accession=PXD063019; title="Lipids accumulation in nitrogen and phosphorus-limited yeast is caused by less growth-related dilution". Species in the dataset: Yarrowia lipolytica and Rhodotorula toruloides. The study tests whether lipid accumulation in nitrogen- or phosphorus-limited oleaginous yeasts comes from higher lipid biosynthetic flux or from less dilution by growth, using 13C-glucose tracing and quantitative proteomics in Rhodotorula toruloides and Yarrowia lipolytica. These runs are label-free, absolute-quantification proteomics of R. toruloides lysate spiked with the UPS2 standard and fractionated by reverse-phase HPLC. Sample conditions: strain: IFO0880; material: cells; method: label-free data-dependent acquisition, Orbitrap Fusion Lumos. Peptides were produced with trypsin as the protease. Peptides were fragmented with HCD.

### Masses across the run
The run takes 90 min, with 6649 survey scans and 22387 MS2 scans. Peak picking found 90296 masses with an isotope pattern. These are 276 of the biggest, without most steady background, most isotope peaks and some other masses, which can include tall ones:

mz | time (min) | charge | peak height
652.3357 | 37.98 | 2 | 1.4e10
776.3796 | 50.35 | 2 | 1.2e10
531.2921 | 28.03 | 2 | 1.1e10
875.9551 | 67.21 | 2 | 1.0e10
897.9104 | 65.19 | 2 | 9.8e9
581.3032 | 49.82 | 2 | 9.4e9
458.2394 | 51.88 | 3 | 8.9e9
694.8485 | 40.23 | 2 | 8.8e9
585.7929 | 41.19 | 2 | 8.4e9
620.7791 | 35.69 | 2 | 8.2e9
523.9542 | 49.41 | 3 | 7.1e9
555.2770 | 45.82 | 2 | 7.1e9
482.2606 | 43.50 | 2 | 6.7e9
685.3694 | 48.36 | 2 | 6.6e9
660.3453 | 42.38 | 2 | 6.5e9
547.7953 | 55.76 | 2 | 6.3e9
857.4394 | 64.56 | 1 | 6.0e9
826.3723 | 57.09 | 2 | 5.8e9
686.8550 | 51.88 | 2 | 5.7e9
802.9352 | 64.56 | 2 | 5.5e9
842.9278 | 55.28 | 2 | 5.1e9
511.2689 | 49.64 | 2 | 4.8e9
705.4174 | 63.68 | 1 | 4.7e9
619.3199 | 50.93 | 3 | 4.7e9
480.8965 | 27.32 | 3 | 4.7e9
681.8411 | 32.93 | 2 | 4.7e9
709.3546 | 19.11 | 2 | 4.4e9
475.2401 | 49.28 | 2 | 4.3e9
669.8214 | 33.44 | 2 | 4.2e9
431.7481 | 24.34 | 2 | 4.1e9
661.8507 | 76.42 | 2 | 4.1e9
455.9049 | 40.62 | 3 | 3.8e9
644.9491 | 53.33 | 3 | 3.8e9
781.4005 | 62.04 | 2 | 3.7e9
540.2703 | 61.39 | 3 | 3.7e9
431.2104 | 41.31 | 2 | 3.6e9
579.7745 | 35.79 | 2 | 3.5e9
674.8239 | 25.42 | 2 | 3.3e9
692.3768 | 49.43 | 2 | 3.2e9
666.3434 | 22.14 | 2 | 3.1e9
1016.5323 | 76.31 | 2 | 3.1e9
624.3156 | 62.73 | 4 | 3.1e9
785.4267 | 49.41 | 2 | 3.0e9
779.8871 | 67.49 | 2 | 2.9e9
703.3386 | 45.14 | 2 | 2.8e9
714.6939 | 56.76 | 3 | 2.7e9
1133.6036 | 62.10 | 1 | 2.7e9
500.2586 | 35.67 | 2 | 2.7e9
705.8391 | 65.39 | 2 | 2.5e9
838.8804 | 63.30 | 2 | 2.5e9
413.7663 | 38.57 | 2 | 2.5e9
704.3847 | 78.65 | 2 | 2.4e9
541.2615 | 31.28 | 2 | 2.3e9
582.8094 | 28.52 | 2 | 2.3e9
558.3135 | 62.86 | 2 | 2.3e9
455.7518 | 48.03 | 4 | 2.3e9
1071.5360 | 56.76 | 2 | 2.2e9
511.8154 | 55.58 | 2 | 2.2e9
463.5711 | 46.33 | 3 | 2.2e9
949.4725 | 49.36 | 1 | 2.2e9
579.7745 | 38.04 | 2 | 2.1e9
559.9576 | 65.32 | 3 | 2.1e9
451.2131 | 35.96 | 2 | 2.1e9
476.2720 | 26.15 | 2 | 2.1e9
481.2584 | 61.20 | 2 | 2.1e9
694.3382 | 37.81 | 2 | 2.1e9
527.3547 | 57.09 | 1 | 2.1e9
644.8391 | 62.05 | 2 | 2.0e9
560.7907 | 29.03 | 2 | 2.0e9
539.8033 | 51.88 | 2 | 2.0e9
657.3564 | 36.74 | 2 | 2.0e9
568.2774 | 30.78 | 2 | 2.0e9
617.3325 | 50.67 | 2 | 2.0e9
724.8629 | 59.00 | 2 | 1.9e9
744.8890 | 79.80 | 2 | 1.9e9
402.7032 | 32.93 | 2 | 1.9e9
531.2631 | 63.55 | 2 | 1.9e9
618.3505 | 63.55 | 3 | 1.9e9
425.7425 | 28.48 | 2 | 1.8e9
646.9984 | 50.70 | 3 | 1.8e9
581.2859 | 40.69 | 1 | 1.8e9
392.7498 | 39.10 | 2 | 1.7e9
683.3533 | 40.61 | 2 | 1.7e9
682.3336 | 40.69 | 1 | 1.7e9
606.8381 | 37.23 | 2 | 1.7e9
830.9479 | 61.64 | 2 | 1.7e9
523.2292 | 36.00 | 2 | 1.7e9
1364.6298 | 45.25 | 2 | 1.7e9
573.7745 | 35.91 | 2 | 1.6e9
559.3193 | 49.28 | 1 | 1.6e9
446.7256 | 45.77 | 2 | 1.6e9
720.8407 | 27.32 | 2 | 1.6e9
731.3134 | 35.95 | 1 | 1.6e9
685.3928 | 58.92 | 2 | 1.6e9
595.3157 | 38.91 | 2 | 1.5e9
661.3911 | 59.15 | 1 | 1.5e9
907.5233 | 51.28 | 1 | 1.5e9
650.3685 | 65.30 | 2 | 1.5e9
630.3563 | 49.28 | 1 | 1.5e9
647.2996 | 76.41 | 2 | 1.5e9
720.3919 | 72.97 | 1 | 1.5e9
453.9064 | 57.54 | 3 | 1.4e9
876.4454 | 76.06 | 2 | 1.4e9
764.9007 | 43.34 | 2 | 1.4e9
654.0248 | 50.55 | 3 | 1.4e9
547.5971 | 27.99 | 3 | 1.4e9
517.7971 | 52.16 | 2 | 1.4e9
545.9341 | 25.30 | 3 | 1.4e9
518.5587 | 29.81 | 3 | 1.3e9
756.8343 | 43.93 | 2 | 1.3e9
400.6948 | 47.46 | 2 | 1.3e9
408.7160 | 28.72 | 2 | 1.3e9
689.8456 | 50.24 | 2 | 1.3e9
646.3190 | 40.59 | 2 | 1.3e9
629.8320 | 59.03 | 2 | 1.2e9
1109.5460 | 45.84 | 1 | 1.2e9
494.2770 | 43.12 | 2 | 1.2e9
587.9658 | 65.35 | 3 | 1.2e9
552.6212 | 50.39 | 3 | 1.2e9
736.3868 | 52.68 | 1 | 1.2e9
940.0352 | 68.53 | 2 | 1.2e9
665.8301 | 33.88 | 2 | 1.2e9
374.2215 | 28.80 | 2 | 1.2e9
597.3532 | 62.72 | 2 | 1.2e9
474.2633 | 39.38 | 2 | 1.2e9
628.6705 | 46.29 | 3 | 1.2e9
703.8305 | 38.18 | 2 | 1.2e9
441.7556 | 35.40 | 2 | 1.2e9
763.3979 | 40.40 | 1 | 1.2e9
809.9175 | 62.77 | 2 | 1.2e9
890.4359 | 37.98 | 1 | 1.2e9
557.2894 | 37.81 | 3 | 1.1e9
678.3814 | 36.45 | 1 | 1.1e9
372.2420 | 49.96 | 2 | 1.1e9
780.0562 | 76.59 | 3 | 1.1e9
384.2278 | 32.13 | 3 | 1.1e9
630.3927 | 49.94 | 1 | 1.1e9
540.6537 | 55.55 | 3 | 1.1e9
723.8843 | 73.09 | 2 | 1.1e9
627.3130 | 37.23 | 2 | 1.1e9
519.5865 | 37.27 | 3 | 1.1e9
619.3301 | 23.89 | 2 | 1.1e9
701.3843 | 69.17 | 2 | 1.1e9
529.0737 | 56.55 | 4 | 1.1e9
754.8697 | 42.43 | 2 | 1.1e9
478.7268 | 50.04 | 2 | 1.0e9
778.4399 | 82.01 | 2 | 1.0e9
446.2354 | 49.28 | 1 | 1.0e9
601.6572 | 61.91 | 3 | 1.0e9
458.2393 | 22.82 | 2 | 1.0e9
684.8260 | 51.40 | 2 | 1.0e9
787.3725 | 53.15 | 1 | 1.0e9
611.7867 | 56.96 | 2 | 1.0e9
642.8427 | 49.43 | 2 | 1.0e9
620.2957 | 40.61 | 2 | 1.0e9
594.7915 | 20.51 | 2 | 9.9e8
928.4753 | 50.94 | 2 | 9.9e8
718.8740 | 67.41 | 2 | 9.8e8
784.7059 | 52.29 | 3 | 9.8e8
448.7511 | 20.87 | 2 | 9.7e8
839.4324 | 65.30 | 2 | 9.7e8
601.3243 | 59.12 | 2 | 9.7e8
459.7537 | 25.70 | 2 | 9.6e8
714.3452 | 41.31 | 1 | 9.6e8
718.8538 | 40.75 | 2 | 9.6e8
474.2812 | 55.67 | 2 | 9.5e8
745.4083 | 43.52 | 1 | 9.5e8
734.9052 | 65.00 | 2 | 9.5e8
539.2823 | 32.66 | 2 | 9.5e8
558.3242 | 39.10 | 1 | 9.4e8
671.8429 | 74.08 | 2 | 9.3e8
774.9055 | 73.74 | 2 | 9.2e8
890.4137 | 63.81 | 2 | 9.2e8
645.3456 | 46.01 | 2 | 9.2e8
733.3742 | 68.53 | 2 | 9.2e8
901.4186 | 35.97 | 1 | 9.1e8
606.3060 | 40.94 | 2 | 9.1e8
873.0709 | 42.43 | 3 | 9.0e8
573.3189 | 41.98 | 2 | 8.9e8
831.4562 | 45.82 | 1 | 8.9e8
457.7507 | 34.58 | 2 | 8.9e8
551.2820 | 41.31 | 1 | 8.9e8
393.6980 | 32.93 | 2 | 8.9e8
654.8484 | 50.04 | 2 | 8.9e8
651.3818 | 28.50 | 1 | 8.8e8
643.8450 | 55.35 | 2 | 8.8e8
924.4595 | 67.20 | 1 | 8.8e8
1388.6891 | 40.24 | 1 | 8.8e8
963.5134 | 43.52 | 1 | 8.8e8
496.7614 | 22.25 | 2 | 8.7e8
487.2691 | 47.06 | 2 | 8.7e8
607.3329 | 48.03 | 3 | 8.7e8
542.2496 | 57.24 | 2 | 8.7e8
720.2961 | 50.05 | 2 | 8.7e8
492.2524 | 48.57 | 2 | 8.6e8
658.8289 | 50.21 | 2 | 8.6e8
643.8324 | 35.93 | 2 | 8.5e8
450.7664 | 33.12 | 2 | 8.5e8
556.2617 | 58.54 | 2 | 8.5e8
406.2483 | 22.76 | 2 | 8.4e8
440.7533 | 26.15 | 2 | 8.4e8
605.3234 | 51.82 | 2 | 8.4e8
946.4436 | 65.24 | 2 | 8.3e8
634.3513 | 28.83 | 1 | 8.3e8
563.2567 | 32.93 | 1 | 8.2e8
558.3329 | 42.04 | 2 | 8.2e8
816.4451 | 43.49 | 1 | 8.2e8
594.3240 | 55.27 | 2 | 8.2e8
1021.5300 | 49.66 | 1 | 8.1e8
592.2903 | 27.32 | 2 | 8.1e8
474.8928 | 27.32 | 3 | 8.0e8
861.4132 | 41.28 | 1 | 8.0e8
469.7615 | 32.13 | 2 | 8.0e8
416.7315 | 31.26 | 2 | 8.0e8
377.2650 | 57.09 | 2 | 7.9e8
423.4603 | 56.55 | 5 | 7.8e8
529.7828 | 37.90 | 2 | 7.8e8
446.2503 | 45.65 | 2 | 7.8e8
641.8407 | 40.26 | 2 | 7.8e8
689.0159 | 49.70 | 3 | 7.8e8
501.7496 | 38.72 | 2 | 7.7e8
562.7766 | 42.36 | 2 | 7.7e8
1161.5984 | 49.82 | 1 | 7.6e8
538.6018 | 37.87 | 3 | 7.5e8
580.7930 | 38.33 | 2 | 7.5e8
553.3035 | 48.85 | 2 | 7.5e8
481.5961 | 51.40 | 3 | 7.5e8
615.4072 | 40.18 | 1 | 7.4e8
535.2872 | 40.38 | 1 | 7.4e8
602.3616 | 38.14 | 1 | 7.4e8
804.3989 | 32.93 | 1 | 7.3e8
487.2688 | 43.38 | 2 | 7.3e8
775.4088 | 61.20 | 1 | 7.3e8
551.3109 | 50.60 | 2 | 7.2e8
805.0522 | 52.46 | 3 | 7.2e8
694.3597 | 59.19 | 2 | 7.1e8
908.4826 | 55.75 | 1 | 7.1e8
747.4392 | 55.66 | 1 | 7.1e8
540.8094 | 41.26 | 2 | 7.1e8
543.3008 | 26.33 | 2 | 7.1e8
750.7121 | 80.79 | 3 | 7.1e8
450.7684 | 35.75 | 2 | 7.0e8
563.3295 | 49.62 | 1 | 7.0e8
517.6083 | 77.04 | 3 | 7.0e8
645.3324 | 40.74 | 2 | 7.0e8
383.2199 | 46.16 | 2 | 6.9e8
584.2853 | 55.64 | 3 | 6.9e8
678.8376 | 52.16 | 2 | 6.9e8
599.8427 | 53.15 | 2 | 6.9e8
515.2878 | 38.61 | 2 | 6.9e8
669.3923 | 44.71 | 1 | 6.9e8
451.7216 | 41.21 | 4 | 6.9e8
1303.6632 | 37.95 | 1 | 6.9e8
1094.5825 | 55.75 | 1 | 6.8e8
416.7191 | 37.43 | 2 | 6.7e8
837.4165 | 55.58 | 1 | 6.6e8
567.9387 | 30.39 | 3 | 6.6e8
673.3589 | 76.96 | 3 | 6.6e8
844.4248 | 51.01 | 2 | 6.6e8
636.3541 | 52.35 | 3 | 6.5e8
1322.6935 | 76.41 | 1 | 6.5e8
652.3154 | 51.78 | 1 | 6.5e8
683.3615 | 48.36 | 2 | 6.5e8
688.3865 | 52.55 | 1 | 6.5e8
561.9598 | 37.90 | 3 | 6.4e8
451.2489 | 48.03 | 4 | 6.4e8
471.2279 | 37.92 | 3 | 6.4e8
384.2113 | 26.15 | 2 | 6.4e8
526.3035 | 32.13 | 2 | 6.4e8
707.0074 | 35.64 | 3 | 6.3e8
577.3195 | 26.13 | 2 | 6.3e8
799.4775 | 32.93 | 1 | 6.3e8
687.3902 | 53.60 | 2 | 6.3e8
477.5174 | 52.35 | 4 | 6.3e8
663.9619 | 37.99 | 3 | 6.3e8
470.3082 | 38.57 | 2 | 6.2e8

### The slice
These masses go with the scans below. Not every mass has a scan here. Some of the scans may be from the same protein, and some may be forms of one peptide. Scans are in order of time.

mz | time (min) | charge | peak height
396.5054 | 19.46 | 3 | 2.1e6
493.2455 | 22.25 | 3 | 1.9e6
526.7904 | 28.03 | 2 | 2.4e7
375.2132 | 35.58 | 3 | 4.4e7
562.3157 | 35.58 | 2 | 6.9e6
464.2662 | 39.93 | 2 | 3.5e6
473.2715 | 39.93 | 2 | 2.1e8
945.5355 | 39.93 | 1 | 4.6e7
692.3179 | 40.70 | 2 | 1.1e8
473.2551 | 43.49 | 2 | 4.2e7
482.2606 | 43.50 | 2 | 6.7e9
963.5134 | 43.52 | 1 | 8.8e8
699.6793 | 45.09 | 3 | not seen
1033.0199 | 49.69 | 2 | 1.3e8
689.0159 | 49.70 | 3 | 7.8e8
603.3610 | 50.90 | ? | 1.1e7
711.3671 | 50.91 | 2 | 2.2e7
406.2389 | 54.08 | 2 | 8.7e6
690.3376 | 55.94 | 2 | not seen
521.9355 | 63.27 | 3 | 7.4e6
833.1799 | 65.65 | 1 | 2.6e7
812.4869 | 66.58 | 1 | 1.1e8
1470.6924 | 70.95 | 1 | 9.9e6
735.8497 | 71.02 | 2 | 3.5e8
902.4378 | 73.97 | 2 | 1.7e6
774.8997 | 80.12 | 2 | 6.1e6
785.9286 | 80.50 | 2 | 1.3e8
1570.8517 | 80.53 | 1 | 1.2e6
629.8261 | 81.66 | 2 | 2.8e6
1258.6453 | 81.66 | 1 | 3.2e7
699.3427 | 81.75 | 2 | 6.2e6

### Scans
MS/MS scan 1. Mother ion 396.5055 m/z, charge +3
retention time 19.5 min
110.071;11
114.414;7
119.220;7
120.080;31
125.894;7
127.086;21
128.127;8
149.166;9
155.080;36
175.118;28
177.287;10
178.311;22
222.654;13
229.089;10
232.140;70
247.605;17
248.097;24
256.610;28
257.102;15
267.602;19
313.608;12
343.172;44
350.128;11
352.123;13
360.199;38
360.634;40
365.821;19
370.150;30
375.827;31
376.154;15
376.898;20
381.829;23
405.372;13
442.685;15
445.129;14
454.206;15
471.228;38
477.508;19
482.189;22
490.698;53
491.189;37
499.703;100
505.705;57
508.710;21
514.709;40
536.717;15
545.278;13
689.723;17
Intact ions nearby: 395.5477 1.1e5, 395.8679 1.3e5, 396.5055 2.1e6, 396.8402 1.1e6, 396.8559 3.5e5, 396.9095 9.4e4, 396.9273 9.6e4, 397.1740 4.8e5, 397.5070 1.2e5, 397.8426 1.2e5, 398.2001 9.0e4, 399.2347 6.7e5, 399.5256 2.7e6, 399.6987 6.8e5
Match: no peptide assigned

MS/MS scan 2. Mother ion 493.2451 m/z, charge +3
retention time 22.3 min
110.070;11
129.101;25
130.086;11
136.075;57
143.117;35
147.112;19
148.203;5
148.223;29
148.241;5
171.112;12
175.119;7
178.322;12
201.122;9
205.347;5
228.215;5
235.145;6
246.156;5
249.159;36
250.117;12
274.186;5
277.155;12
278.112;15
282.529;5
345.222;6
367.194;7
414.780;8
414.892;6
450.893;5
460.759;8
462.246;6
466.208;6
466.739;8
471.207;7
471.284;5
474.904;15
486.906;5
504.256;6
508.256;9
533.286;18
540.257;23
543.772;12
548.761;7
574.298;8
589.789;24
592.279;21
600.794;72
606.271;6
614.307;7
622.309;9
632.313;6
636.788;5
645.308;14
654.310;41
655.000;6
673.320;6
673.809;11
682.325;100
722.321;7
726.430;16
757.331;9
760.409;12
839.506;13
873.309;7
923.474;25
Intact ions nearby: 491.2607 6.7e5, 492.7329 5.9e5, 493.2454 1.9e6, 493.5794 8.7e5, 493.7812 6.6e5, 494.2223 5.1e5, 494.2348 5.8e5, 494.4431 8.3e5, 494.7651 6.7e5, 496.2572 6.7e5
Match: IYNYYKQHGYK selected as M+1, very likely, 90%
Ion assignments: 147.112 y1; 367.194 y3; 504.256 y4; 632.313 y5; 760.409 y6; 923.474 y7; 543.772 y8^2; 600.794 y9^2; 682.325 y10^2; 277.155 b2; 129.101 y1-18; 130.086 y1-17; 592.279 y9-17^2; 673.809 y10-17^2; 249.159 a2; 486.906 p-18^3; 250.117 int. YN-28; 278.112 int. YN; 110.070 imm(H); 136.075 imm(Y)

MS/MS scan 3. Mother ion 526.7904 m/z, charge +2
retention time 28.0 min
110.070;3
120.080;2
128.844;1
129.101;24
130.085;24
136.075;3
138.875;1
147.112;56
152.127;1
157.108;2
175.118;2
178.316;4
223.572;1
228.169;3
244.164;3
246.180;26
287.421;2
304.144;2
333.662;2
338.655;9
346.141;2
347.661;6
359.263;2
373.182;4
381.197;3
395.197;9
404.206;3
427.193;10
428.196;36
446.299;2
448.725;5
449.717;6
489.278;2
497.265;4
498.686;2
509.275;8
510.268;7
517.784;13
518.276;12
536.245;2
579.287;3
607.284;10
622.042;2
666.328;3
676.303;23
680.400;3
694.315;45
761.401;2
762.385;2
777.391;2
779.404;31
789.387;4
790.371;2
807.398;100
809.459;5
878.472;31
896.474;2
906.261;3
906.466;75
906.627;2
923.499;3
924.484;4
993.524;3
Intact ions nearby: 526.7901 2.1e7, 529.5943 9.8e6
Match: RSEYASLVK, near certain, 99%
Ion assignments: 147.112 y1; 246.180 y2; 359.263 y3; 446.299 y4; 680.400 y6; 896.474 y8; 373.182 b3; 536.245 b4; 607.284 b5; 304.144 b5^2; 694.315 b6; 347.661 b6^2; 807.398 b7; 404.206 b7^2; 906.466 b8; 129.101 y1-18; 130.085 y1-17; 228.169 y2-18; 878.472 y8-18; 676.303 b6-18; 338.655 b6-18^2; 789.387 b7-18; 790.371 b7-17; 395.197 b7-18^2; 579.287 a5; 779.404 a7; 517.784 p-18^2; 518.276 p-17^2; 136.075 imm(Y)

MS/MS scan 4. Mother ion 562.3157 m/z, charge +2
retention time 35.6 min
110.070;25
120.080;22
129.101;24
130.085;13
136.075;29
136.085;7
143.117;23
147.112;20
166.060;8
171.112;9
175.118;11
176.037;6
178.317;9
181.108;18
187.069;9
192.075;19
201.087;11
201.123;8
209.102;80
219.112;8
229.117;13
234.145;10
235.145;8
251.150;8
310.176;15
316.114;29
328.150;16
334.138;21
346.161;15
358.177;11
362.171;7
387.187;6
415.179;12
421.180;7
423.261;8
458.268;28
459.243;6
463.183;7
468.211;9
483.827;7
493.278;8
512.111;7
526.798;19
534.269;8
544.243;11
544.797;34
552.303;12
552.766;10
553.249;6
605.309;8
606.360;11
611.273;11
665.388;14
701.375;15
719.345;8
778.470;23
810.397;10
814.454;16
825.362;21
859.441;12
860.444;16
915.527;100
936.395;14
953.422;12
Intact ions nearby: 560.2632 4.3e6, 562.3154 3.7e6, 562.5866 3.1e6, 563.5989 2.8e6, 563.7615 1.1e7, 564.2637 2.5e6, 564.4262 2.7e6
Match: AHHLIELYK, near certain, 99%
Ion assignments: 147.112 y1; 310.176 y2; 423.261 y3; 552.303 y4; 665.388 y5; 778.470 y6; 915.527 y7; 458.268 y7^2; 526.798 y8^2; 209.102 b2; 346.161 b3; 459.243 b4; 701.375 b6; 814.454 b7; 129.101 y1-18; 130.085 y1-17; 328.150 b3-18; 181.108 a2; 251.150 int. HL; 493.278 int. HLIE; 110.070 imm(H); 136.075 imm(Y)

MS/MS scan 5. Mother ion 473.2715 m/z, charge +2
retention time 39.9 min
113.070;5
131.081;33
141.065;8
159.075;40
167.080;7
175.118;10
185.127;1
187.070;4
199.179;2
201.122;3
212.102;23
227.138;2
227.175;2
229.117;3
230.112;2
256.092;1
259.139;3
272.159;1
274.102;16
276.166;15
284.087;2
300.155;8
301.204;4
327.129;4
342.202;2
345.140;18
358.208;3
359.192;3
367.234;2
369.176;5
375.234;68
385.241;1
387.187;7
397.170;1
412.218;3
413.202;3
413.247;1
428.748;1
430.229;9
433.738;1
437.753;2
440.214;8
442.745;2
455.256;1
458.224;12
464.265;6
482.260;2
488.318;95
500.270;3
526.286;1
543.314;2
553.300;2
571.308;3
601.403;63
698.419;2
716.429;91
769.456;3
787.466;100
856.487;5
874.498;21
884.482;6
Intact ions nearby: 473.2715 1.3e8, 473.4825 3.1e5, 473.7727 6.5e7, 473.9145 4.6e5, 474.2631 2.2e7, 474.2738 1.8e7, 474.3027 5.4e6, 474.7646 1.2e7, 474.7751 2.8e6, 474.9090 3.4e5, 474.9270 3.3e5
Match: ASADLIVTR, near certain, 99%
Ion assignments: 175.118 y1; 276.166 y2; 375.234 y3; 488.318 y4; 601.403 y5; 301.204 y5^2; 716.429 y6; 787.466 y7; 874.498 y8; 437.753 y8^2; 159.075 b2; 230.112 b3; 345.140 b4; 458.224 b5; 571.308 b6; 259.139 y2-17; 358.208 y3-17; 698.419 y6-18; 769.456 y7-18; 856.487 y8-18; 428.748 y8-18^2; 141.065 b2-18; 212.102 b3-18; 327.129 b4-18; 440.214 b5-18; 553.300 b6-18; 131.081 a2; 430.229 a5; 543.314 a6; 464.265 p-18^2; 187.070 int. AD; 199.179 int. LI-28; 201.122 int. VT; 227.175 int. LI; 229.117 int. DL; 256.092 int. SAD-18; 274.102 int. SAD; 300.155 int. ADL; 342.202 int. DLI; 387.187 int. SADL

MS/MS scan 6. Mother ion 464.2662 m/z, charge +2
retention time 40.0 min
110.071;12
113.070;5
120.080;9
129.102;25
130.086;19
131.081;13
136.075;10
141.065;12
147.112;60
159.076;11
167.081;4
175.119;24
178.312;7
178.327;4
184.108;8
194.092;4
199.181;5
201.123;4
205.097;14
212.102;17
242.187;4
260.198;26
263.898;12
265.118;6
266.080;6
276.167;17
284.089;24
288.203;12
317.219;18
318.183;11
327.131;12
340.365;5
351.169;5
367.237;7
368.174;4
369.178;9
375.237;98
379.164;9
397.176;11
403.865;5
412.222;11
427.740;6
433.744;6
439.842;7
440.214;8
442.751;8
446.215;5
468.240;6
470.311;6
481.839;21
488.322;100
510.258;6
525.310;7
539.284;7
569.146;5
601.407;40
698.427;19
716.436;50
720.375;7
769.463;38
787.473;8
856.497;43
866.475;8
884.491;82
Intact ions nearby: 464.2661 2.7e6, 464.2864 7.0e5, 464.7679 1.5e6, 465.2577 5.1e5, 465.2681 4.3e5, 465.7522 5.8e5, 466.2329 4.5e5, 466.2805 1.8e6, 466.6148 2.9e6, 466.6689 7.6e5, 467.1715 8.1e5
Against scan 5, the neutral mass is about 18.01 Da lighter. Shared peaks include scan 5's b2, y1, y2, y3, y4 and y5. Moved by the same mass: that scan's b4 to 327.131, b5 to 440.214, y6 to 698.427, y7 to 769.463, y8 to 856.497.
Match: ASAD[Dehydrated]LIVTR, toss-up, 50%; AS[Dehydrated]ADLIVTR, long shot, 30%
Ion assignments for the leading candidate: 175.119 y1; 276.167 y2; 375.237 y3; 488.322 y4; 601.407 y5; 698.427 y6; 769.463 y7; 856.497 y8; 159.076 b2; 327.131 b4; 440.214 b5; 470.311 y4-18; 141.065 b2-18; 212.102 b3-18; 131.081 a2; 412.222 a5; 201.123 int. VT; 369.178 int. SAD[Dehydrated]L

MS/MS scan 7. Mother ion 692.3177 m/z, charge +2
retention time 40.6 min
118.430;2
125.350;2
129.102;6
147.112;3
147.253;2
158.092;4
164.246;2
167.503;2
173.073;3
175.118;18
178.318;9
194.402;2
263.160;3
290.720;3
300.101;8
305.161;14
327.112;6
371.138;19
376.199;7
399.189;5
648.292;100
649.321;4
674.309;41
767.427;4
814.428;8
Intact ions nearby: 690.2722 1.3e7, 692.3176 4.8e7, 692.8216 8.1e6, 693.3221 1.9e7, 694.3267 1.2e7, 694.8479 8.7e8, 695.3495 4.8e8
Match: unknown

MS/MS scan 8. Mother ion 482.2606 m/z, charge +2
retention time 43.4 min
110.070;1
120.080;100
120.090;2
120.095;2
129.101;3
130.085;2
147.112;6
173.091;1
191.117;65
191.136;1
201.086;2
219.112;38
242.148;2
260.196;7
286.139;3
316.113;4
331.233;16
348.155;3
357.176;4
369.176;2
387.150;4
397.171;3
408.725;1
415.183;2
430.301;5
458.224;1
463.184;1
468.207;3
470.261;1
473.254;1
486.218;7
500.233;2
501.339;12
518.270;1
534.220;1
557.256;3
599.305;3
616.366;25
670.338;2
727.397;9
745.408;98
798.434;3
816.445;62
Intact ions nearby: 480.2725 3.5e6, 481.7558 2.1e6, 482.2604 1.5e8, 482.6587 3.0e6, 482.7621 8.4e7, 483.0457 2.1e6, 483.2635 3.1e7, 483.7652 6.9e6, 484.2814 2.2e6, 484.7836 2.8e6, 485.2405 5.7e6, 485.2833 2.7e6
Match: FAEDAVALK, near certain, 99%
Ion assignments: 147.112 y1; 260.196 y2; 331.233 y3; 430.301 y4; 501.339 y5; 616.366 y6; 745.408 y7; 816.445 y8; 408.725 y8^2; 219.112 b2; 348.155 b3; 463.184 b4; 534.220 b5; 129.101 y1-18; 130.085 y1-17; 727.397 y7-18; 798.434 y8-18; 191.117 a2; 473.254 p-18^2; 173.091 int. AE-28; 201.086 int. AE; 242.148 int. AVA; 286.139 int. DAV; 316.113 int. AED; 357.176 int. DAVA; 387.150 int. AEDA; 415.183 int. EDAV; 120.080 imm(F)

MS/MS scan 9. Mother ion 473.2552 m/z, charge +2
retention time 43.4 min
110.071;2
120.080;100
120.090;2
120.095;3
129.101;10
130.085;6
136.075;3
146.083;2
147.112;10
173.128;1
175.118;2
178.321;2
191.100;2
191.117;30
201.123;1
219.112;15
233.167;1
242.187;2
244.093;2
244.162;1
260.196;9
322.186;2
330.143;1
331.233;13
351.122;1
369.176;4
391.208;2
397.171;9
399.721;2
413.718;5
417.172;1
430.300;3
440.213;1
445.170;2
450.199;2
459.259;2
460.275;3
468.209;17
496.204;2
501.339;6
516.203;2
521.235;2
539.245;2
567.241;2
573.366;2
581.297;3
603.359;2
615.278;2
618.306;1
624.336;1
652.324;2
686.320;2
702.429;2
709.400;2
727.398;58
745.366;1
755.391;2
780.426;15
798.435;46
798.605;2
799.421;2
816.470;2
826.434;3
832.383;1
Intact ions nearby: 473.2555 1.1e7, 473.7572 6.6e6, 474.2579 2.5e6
Compared with scan 8, the neutral mass is about 18.01 Da lighter. Recurring here: scan 8's b2, y1, y2, y3, y4 and y5. Moved by the same mass: that scan's b3 to 330.143, b4 to 445.170, b5 to 516.203, y7 to 727.398, y8 to 798.435.
Match: FAE[Dehydrated]DAVALK, toss-up, 55%; FAED[Dehydrated]AVALK, long shot, 35%
Ion assignments for the leading candidate: 147.112 y1; 260.196 y2; 331.233 y3; 430.300 y4; 501.339 y5; 727.398 y7; 798.435 y8; 399.721 y8^2; 219.112 b2; 330.143 b3; 445.170 b4; 516.203 b5; 615.278 b6; 686.320 b7; 129.101 y1-18; 130.085 y1-17; 242.187 y2-18; 780.426 y8-18; 391.208 y8-17^2; 191.117 a2; 417.172 a4; 397.171 int. E[Dehydrated]DAV; 120.080 imm(F)

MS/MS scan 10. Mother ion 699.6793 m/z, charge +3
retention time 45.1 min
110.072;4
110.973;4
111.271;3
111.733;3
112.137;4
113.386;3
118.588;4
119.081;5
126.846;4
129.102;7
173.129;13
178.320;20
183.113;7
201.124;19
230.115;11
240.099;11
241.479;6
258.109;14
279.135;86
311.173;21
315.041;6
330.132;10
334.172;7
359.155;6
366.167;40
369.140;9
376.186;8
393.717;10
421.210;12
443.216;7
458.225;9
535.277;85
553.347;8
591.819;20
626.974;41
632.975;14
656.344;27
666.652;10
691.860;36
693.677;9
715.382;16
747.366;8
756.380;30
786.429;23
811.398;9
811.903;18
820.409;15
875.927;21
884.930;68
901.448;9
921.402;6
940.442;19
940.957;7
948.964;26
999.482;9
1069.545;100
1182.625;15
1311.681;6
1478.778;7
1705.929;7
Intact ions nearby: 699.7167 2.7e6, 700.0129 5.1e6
Match: VTQEQEAELPADAPRPW[Dioxidation]K, very likely, 85%
Ion assignments: 715.382 y5; 786.429 y6; 393.717 y6^2; 901.448 y7; 1069.545 y9; 535.277 y9^2; 1182.625 y10; 591.819 y10^2; 1311.681 y11; 656.344 y11^2; 691.860 y12^2; 756.380 y13^2; 820.409 y14^2; 884.930 y15^2; 948.964 y16^2; 632.975 y16^3; 999.482 y17^2; 201.124 b2; 458.225 b4; 129.102 y1-18; 747.366 y13-18^2; 811.398 y14-18^2; 811.903 y14-17^2; 875.927 y15-18^2; 940.442 y16-17^2; 183.113 b2-18; 311.173 b3-18; 173.129 a2; 693.677 p-18^3; 230.115 int. TQ; 240.099 int. QE-18; 258.109 int. QE; 330.132 int. EAE; 359.155 int. TQE; 443.216 int. EAEL

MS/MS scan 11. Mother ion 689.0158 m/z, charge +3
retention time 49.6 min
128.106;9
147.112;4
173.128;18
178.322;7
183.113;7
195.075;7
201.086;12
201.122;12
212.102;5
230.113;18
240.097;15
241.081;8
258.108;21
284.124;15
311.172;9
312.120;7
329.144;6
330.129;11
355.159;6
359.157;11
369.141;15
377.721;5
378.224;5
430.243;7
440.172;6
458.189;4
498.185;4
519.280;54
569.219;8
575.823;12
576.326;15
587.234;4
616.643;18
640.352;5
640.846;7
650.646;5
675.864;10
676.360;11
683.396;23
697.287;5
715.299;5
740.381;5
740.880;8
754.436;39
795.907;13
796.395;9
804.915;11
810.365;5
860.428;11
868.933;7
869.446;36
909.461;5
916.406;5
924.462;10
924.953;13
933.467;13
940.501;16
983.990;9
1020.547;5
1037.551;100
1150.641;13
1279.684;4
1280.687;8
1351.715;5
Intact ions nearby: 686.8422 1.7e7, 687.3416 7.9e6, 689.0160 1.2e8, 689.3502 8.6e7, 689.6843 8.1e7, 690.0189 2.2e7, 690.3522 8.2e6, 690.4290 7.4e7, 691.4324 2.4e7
Against scan 10, the neutral mass is about 31.99 Da lighter. The peaks in common include that scan's b2. Shifted by that mass, divided by the ion's charge: that scan's y5 to 683.396, y6 to 754.436, y6^2 to 377.721, y9 to 1037.551, y9^2 to 519.280.
Match: VTQEQEAELPADAPRPWK, near certain, 99%
Ion assignments: 147.112 y1; 430.243 y3; 683.396 y5; 754.436 y6; 377.721 y6^2; 940.501 y8; 1037.551 y9; 519.280 y9^2; 1150.641 y10; 575.823 y10^2; 1279.684 y11; 640.352 y11^2; 675.864 y12^2; 740.381 y13^2; 868.933 y15^2; 201.122 b2; 795.907 y14-17^2; 860.428 y15-17^2; 924.462 y16-17^2; 183.113 b2-18; 311.172 b3-18; 173.128 a2; 201.086 int. EA; 212.102 int. TQ-18; 230.113 int. TQ; 240.097 int. QE-18; 258.108 int. QE; 284.124 int. PAD; 312.120 int. EAE-18; 329.144 int. QEA; 330.129 int. EAE; 355.159 int. PADA; 359.157 int. TQE; 458.189 int. EQEA; 576.326 y10^2+i; 676.360 y12^2+i; 740.880 y13^2+i

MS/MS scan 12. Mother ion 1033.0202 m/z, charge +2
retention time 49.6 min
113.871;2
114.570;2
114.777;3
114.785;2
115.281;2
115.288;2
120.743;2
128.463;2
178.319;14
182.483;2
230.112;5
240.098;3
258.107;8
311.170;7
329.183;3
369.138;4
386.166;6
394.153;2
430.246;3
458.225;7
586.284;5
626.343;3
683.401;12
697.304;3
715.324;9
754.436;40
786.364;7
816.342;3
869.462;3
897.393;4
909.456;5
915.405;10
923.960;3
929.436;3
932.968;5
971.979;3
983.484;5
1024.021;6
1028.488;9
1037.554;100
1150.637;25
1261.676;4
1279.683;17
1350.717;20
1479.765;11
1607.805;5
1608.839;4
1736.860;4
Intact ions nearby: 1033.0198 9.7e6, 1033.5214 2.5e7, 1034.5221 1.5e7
Same neutral mass as scan 11, at another charge and at about the same time. Recurring here: that scan's y3, y5, y6, y9, y10 and y11.
Match: VTQEQEAELPADAPRPWK, near certain, 99%
Ion assignments: 430.246 y3; 683.401 y5; 754.436 y6; 869.462 y7; 1037.554 y9; 1150.637 y10; 1279.683 y11; 1350.717 y12; 1479.765 y13; 1607.805 y14; 1736.860 y15; 932.968 y16^2; 983.484 y17^2; 329.183 b3; 458.225 b4; 586.284 b5; 715.324 b6; 786.364 b7; 915.405 b8; 1028.488 b9; 1261.676 y11-18; 923.960 y16-18^2; 311.170 b3-18; 897.393 b8-18; 1024.021 p-18^2; 230.112 int. TQ; 240.098 int. QE-18; 258.107 int. QE; 386.166 int. QEQ

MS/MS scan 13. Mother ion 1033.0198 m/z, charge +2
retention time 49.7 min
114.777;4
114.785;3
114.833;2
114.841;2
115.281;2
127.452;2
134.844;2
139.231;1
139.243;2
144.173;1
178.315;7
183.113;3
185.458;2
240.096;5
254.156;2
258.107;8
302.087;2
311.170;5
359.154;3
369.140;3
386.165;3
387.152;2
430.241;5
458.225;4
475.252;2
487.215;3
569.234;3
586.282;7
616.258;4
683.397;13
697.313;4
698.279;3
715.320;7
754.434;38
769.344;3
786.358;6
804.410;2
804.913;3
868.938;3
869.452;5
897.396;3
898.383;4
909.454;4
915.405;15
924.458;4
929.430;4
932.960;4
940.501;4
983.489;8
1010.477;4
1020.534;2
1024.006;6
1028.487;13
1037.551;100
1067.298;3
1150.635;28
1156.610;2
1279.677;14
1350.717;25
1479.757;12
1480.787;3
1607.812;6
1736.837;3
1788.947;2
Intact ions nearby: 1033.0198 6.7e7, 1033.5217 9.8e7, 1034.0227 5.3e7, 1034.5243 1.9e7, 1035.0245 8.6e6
Same neutral mass as scan 11, in a different charge state and at about the same time. Shared peaks include that scan's y3, y5, y6, y8, y9, y10, y11 and y15^2.
Match: VTQEQEAELPADAPRPWK, near certain, 99%
Ion assignments: 430.241 y3; 683.397 y5; 754.434 y6; 869.452 y7; 940.501 y8; 1037.551 y9; 1150.635 y10; 1279.677 y11; 1350.717 y12; 1479.757 y13; 1607.812 y14; 804.410 y14^2; 1736.837 y15; 868.938 y15^2; 932.960 y16^2; 983.489 y17^2; 458.225 b4; 586.282 b5; 715.320 b6; 786.358 b7; 915.405 b8; 1028.487 b9; 1020.534 y9-17; 924.458 y16-17^2; 183.113 b2-18; 311.170 b3-18; 697.313 b6-18; 769.344 b7-17; 897.396 b8-18; 898.383 b8-17; 1010.477 b9-18; 1024.006 p-18^2; 240.096 int. QE-18; 258.107 int. QE; 359.154 int. TQE; 369.140 int. EQE-18; 386.165 int. QEQ; 387.152 int. EQE; 487.215 int. TQEQ; 804.913 y14^2+i

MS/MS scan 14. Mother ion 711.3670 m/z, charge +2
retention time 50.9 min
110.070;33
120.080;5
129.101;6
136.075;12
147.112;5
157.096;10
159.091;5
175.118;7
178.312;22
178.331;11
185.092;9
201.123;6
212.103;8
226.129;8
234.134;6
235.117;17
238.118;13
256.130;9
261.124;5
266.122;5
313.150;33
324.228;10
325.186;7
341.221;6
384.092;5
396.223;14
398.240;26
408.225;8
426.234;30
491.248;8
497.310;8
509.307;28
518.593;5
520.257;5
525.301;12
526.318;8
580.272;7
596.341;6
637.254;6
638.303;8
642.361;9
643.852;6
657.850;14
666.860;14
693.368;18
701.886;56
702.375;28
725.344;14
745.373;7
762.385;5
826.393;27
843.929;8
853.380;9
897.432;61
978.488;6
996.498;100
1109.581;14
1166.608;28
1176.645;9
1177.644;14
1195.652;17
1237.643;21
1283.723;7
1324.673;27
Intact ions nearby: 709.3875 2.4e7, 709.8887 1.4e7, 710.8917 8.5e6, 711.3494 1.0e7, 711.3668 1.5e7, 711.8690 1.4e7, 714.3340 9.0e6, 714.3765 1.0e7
Match: PSAGIVATSFTAGDK, near certain, 99%
Ion assignments: 147.112 y1; 491.248 y5; 725.344 y7; 826.393 y8; 897.432 y9; 996.498 y10; 1109.581 y11; 1166.608 y12; 1237.643 y13; 1324.673 y14; 185.092 b2; 256.130 b3; 313.150 b4; 426.234 b5; 525.301 b6; 596.341 b7; 129.101 y1-18; 978.488 y10-18; 238.118 b3-18; 408.225 b5-18; 157.096 a2; 398.240 a5; 497.310 a6; 341.221 int. AGIV; 120.080 imm(F)

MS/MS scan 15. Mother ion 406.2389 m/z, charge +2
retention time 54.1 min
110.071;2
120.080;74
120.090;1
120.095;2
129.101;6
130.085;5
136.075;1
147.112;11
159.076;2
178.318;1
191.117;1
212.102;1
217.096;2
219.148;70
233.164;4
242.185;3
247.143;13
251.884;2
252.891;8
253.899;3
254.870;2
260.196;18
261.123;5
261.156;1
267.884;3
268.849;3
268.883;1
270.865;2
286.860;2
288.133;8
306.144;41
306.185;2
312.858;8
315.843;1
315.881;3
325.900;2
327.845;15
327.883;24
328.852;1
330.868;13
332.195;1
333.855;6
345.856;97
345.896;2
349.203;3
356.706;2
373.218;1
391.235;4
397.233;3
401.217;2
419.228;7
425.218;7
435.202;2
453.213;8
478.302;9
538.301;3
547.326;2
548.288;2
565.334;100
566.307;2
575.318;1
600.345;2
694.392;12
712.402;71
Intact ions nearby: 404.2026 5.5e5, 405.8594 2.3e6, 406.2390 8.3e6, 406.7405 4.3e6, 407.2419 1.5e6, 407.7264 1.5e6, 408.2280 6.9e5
Match: VFSAFIK, likely, 75%
Ion assignments: 147.112 y1; 260.196 y2; 478.302 y4; 565.334 y5; 712.402 y6; 356.706 y6^2; 247.143 b2; 129.101 y1-18; 130.085 y1-17; 242.185 y2-18; 547.326 y5-18; 694.392 y6-18; 219.148 a2; 306.185 a3; 397.233 p-18^2; 159.076 int. SA; 288.133 int. FSA-18; 306.144 int. FSA; 332.195 int. AFI; 419.228 int. SAFI; 453.213 int. FSAF; 120.080 imm(F)

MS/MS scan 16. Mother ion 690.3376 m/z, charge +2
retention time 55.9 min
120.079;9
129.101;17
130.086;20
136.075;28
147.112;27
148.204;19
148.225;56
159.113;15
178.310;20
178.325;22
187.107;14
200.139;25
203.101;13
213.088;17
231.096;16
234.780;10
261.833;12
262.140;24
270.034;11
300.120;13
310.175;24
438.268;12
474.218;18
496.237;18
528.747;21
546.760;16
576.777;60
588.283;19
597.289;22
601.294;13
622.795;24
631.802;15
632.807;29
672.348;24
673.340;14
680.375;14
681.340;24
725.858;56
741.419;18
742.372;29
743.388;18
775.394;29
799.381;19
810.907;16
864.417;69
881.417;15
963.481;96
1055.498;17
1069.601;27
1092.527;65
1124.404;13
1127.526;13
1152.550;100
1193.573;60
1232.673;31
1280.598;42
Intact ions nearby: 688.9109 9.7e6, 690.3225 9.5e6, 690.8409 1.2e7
Match: VSTEVD[Dehydrated]ASLSFDK, toss-up, 50%; VSTEVDAS[Dehydrated]LSFDK, long shot, 35%
Ion assignments for the leading candidate: 147.112 y1; 262.140 y2; 496.237 y4; 864.417 y8; 963.481 y9; 1092.527 y10; 546.760 y10^2; 1193.573 y11; 597.289 y11^2; 1280.598 y12; 187.107 b2; 129.101 y1-18; 130.086 y1-17; 588.283 y11-18^2; 631.802 y12-18^2; 159.113 a2; 681.340 p-18^2; 120.079 imm(F)

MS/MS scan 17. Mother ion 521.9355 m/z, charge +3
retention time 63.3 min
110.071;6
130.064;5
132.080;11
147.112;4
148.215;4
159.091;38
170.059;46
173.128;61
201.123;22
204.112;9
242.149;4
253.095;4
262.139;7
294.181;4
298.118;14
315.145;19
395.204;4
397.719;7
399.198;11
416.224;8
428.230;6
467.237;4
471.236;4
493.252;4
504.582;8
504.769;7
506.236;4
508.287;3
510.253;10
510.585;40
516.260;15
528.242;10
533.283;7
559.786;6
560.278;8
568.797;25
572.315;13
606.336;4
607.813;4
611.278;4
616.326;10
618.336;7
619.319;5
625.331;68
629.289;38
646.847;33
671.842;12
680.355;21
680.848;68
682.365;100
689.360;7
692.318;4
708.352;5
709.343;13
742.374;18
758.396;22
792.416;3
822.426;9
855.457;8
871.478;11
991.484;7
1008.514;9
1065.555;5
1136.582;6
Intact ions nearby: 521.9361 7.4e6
Match: WQLQH[Oxidation]ILTEHDK, very likely, 90%
Ion assignments: 147.112 y1; 262.139 y2; 399.198 y3; 528.242 y4; 629.289 y5; 742.374 y6; 855.457 y7; 1008.514 y8; 625.331 y10^2; 689.360 y11^2; 315.145 b2; 428.230 b3; 709.343 b5; 822.426 b6; 611.278 y5-18; 991.484 y8-17; 559.786 y9-18^2; 560.278 y9-17^2; 616.326 y10-18^2; 680.355 y11-18^2; 680.848 y11-17^2; 298.118 b2-17; 692.318 b5-17; 516.260 p-17^3; 242.149 int. QL; 253.095 int. HD; 395.204 int. LQH[Oxidation]; 508.287 int. LQH[Oxidation]I; 110.071 imm(H); 159.091 imm(W)

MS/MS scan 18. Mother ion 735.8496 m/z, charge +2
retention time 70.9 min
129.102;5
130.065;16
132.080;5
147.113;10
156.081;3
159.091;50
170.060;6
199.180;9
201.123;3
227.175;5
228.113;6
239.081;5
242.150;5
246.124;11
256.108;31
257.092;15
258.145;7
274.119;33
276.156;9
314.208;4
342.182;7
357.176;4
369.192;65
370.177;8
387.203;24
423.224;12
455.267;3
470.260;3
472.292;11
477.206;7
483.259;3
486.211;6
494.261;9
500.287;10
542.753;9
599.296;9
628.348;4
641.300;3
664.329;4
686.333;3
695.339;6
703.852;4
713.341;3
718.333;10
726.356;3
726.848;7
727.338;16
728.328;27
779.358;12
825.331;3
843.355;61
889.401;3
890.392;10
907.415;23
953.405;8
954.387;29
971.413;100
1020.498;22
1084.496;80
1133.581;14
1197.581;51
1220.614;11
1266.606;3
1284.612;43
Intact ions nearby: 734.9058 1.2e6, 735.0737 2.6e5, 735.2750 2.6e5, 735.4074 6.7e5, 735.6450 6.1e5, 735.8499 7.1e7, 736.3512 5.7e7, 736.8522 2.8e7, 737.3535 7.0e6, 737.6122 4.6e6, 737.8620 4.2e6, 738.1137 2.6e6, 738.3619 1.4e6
Match: WSLLQDSM[Oxidation]AFEK, near certain, 99%
Ion assignments: 147.113 y1; 276.156 y2; 423.224 y3; 494.261 y4; 641.300 y5; 728.328 y6; 843.355 y7; 971.413 y8; 486.211 y8^2; 1084.496 y9; 542.753 y9^2; 1197.581 y10; 599.296 y10^2; 1284.612 y11; 274.119 b2; 387.203 b3; 500.287 b4; 628.348 b5; 129.102 y1-18; 258.145 y2-18; 664.329 y6-64; 779.358 y7-64; 907.415 y8-64; 953.405 y8-18; 954.387 y8-17; 477.206 y8-18^2; 1020.498 y9-64; 1133.581 y10-64; 1220.614 y11-64; 1266.606 y11-18; 256.108 b2-18; 369.192 b3-18; 246.124 a2; 472.292 a4; 703.852 p-64^2; 726.848 p-18^2; 727.338 p-17^2; 199.180 int. LL-28; 201.123 int. SL; 227.175 int. LL; 242.150 int. LQ; 314.208 int. SLL; 357.176 int. LQD; 470.260 int. LLQD; 159.091 imm(W)

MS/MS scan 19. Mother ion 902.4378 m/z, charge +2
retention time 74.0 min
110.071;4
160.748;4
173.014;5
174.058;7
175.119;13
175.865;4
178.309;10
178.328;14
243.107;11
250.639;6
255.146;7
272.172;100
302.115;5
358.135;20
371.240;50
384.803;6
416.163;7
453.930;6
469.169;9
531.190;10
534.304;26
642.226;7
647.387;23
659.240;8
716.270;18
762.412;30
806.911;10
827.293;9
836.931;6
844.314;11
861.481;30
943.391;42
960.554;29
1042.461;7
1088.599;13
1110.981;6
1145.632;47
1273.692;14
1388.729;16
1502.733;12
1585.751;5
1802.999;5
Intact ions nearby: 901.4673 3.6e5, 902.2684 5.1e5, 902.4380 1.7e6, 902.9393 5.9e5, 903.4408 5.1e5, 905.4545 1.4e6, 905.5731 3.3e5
Match: [Acetyl]-MQNDQGQVVDLYVPR, near certain, 99%
Ion assignments: 175.119 y1; 272.172 y2; 371.240 y3; 534.304 y4; 647.387 y5; 762.412 y6; 861.481 y7; 960.554 y8; 1088.599 y9; 1145.632 y10; 1273.692 y11; 1388.729 y12; 1502.733 y13; 174.058 b1; 302.115 b2; 416.163 b3; 531.190 b4; 659.240 b5; 716.270 b6; 844.314 b7; 943.391 b8; 1042.461 b9; 255.146 y2-17; 806.911 y14-18^2; 642.226 b5-17; 827.293 b7-17; 243.107 int. QN; 358.135 int. QND

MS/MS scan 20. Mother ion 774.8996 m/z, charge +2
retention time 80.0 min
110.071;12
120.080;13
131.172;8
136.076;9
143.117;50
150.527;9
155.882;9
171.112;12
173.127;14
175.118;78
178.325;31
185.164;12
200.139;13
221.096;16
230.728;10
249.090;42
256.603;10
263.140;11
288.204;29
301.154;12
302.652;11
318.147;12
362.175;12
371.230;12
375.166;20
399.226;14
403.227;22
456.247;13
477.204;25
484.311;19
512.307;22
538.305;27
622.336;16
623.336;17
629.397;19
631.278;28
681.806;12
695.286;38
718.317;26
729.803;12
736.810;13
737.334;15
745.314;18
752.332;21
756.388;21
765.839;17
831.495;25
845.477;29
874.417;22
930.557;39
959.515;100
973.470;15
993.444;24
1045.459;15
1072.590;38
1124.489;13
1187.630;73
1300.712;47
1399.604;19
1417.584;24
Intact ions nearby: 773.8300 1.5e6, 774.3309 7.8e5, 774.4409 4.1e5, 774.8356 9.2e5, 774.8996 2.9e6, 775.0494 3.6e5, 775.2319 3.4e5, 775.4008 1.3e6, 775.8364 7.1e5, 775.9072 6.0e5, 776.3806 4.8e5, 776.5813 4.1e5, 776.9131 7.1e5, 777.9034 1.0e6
Match: M[Oxidation]TLDINTDLIDLR, near certain, 99%
Ion assignments: 175.118 y1; 288.204 y2; 403.227 y3; 629.397 y5; 845.477 y7; 959.515 y8; 1072.590 y9; 1187.630 y10; 1300.712 y11; 249.090 b2; 362.175 b3; 477.204 b4; 221.096 a2; 456.247 int. LDIN

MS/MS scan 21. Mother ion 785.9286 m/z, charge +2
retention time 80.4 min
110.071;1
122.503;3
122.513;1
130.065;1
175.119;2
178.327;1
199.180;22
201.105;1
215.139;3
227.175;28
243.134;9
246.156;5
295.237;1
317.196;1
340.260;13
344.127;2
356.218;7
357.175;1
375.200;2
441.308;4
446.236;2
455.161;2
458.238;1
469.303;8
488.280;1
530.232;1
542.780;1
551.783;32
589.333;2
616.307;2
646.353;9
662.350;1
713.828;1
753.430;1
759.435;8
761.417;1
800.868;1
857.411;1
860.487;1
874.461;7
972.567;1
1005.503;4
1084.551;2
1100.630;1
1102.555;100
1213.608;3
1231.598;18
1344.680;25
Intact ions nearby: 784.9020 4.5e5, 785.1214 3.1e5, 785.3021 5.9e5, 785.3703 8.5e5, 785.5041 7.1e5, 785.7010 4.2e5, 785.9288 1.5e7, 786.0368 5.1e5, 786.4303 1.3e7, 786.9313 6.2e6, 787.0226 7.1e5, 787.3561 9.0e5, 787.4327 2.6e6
Match: IILEPMDLGTIEAR, near certain, 99%
Ion assignments: 175.119 y1; 246.156 y2; 375.200 y3; 488.280 y4; 589.333 y5; 646.353 y6; 759.435 y7; 874.461 y8; 1005.503 y9; 1102.555 y10; 551.783 y10^2; 1231.598 y11; 616.307 y11^2; 1344.680 y12; 227.175 b2; 340.260 b3; 469.303 b4; 1084.551 y10-18; 542.780 y10-18^2; 199.180 a2; 441.308 a4; 215.139 int. TI; 243.134 int. LE; 344.127 int. PMD; 356.218 int. ILE

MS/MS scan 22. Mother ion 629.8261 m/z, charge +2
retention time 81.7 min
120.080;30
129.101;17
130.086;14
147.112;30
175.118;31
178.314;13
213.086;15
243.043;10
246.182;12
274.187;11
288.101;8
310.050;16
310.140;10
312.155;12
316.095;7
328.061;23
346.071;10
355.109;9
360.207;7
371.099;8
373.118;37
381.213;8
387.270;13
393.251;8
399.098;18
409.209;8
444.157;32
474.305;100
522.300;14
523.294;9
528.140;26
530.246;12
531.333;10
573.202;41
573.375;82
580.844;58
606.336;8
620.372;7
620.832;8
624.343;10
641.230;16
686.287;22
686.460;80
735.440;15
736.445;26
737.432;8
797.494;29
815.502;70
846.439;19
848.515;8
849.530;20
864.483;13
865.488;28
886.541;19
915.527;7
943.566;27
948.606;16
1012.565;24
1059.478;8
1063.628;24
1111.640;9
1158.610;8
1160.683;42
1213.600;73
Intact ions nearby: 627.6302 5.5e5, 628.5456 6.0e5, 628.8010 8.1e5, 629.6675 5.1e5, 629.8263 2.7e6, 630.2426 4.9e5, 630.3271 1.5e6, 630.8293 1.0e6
Match: C[Nethylmaleimide]SGAELVSLVR, near certain, 99%
Ion assignments: 175.118 y1; 274.187 y2; 387.270 y3; 474.305 y4; 573.375 y5; 686.460 y6; 815.502 y7; 886.541 y8; 943.566 y9; 316.095 b2; 373.118 b3; 444.157 b4; 573.202 b5; 686.287 b6; 797.494 y7-18; 1012.565 y10-18; 355.109 b3-18; 288.101 a2; 620.832 p-18^2

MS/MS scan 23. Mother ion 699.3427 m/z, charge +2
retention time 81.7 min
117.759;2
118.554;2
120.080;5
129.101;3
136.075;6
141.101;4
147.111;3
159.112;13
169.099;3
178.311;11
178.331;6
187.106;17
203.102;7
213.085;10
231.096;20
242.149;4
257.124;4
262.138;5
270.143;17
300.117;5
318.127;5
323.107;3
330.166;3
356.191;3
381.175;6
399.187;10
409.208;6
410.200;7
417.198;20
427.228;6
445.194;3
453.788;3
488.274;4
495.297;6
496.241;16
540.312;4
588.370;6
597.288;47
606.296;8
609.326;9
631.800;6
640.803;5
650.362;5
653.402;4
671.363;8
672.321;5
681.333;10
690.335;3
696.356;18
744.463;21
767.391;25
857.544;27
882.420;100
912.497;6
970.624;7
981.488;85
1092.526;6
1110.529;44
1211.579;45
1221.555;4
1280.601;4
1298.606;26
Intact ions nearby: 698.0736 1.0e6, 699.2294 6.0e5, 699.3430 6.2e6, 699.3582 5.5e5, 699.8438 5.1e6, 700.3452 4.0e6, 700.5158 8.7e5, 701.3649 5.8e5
Match: VSTEVDASLSFDK, near certain, 99%
Ion assignments: 147.111 y1; 262.138 y2; 409.208 y3; 496.241 y4; 609.326 y5; 696.356 y6; 767.391 y7; 882.420 y8; 981.488 y9; 1110.529 y10; 1211.579 y11; 606.296 y11^2; 1298.606 y12; 187.106 b2; 417.198 b4; 129.101 y1-18; 1092.526 y10-18; 597.288 y11-18^2; 1280.601 y12-18; 640.803 y12-18^2; 169.099 b2-18; 270.143 b3-18; 399.187 b4-18; 159.112 a2; 690.335 p-18^2; 203.102 int. TE-28; 213.085 int. TE-18; 231.096 int. TE; 300.117 int. STE-18; 318.127 int. STE; 330.166 int. TEV; 445.194 int. TEVD; 120.080 imm(F)

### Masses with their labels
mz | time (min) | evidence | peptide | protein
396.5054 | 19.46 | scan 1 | unknown | -
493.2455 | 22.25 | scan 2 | IYNYYKQHGYK selected as M+1 | Transaldolase (A0A0K3CNM1)
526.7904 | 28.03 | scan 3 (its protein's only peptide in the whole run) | RSEYASLVK | BY PROTMAP: gi|472582215|gb|EMS19911.1| GTPase activating protein [Rhodosporidium toruloides NP11] gi|647399682|emb|CDR44592.1| RHTO0S09e06722g1_1 [Rhodosporidium toruloides] (A0A0K3CR83) (rests on one peptide)
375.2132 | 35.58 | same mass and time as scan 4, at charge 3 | AHHLIELYK | Transaldolase (A0A0K3CNM1)
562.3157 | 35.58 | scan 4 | AHHLIELYK | Transaldolase (A0A0K3CNM1)
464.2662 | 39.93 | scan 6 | ASAD[Dehydrated]LIVTR (site uncertain) | Two-component response regulator (A0A511KMX2)
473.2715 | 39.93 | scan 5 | ASADLIVTR | Two-component response regulator (A0A511KMX2)
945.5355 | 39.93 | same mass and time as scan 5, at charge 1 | ASADLIVTR | Two-component response regulator (A0A511KMX2)
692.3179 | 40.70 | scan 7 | unknown | -
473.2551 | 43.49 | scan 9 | FAE[Dehydrated]DAVALK (site uncertain) | Transaldolase (A0A0K3CNM1)
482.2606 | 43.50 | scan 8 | FAEDAVALK | Transaldolase (A0A0K3CNM1)
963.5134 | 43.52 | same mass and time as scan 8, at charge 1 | FAEDAVALK | Transaldolase (A0A0K3CNM1)
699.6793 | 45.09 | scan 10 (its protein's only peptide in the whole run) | VTQEQEAELPADAPRPW[Dioxidation]K | Putative membrane protein (A0A0K3CAY7) (rests on one peptide)
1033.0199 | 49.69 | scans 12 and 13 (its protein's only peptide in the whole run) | VTQEQEAELPADAPRPWK | Putative membrane protein (A0A0K3CAY7) (rests on one peptide)
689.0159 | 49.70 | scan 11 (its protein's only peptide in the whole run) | VTQEQEAELPADAPRPWK | Putative membrane protein (A0A0K3CAY7) (rests on one peptide)
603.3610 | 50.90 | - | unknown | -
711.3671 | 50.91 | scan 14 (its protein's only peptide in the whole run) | PSAGIVATSFTAGDK | H/ACA ribonucleoprotein complex subunit GAR1 (A0A511K9L0) (rests on one peptide)
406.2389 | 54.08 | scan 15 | VFSAFIK (uncertain) | Arp2/3 complex 41 kDa subunit (A0A0K3CGT4), if the peptide is right
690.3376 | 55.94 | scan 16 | VSTEVD[Dehydrated]ASLSFDK (site uncertain) | Transaldolase (A0A0K3CNM1)
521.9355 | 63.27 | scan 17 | WQLQH[Oxidation]ILTEHDK | Arp2/3 complex 41 kDa subunit (A0A0K3CGT4)
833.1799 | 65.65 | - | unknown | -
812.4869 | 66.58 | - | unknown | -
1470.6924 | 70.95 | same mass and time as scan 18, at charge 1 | WSLLQDSM[Oxidation]AFEK | Transaldolase (A0A0K3CNM1)
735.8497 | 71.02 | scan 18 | WSLLQDSM[Oxidation]AFEK | Transaldolase (A0A0K3CNM1)
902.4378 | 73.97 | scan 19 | [Acetyl]-MQNDQGQVVDLYVPR | 40S ribosomal protein S21 (A0A061ASF9)
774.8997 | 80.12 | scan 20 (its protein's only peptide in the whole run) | M[Oxidation]TLDINTDLIDLR | RNA polymerase Rpb8-domain containing protein (A0A2T0A428) (rests on one peptide)
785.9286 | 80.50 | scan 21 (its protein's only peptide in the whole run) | IILEPMDLGTIEAR | BY PROTMAP: gi|342319611|gb|EGU11558.1| Bromodomain-containing protein [Rhodotorula glutinis ATCC 204091] (A0A0K3CFN3) (rests on one peptide)
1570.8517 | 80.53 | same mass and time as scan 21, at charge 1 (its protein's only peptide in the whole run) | IILEPMDLGTIEAR | BY PROTMAP: gi|342319611|gb|EGU11558.1| Bromodomain-containing protein [Rhodotorula glutinis ATCC 204091] (A0A0K3CFN3) (rests on one peptide)
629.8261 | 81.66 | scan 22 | C[Nethylmaleimide]SGAELVSLVR | a variant or close relative of Two-component response regulator (A0A511KMX2)
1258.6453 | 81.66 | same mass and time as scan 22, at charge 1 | C[Nethylmaleimide]SGAELVSLVR | a variant or close relative of Two-component response regulator (A0A511KMX2)
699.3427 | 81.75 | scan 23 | VSTEVDASLSFDK | Transaldolase (A0A0K3CNM1)

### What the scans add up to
- Scans 2, 4, 8, 9, 16, 18 and 23: 5 peptides of Transaldolase (FGENESH: predicted gene_12.96, A0A0K3CNM1). These scans cover residues 1115-1127, 1134-1142, 1231-1241, 1310-1321 and 1329-1337 of its 1345 residues.
- Scans 5, 6 and 22: 2 peptides of Two-component response regulator (Rt10032_c16g5746, A0A511KMX2) or of its close relatives.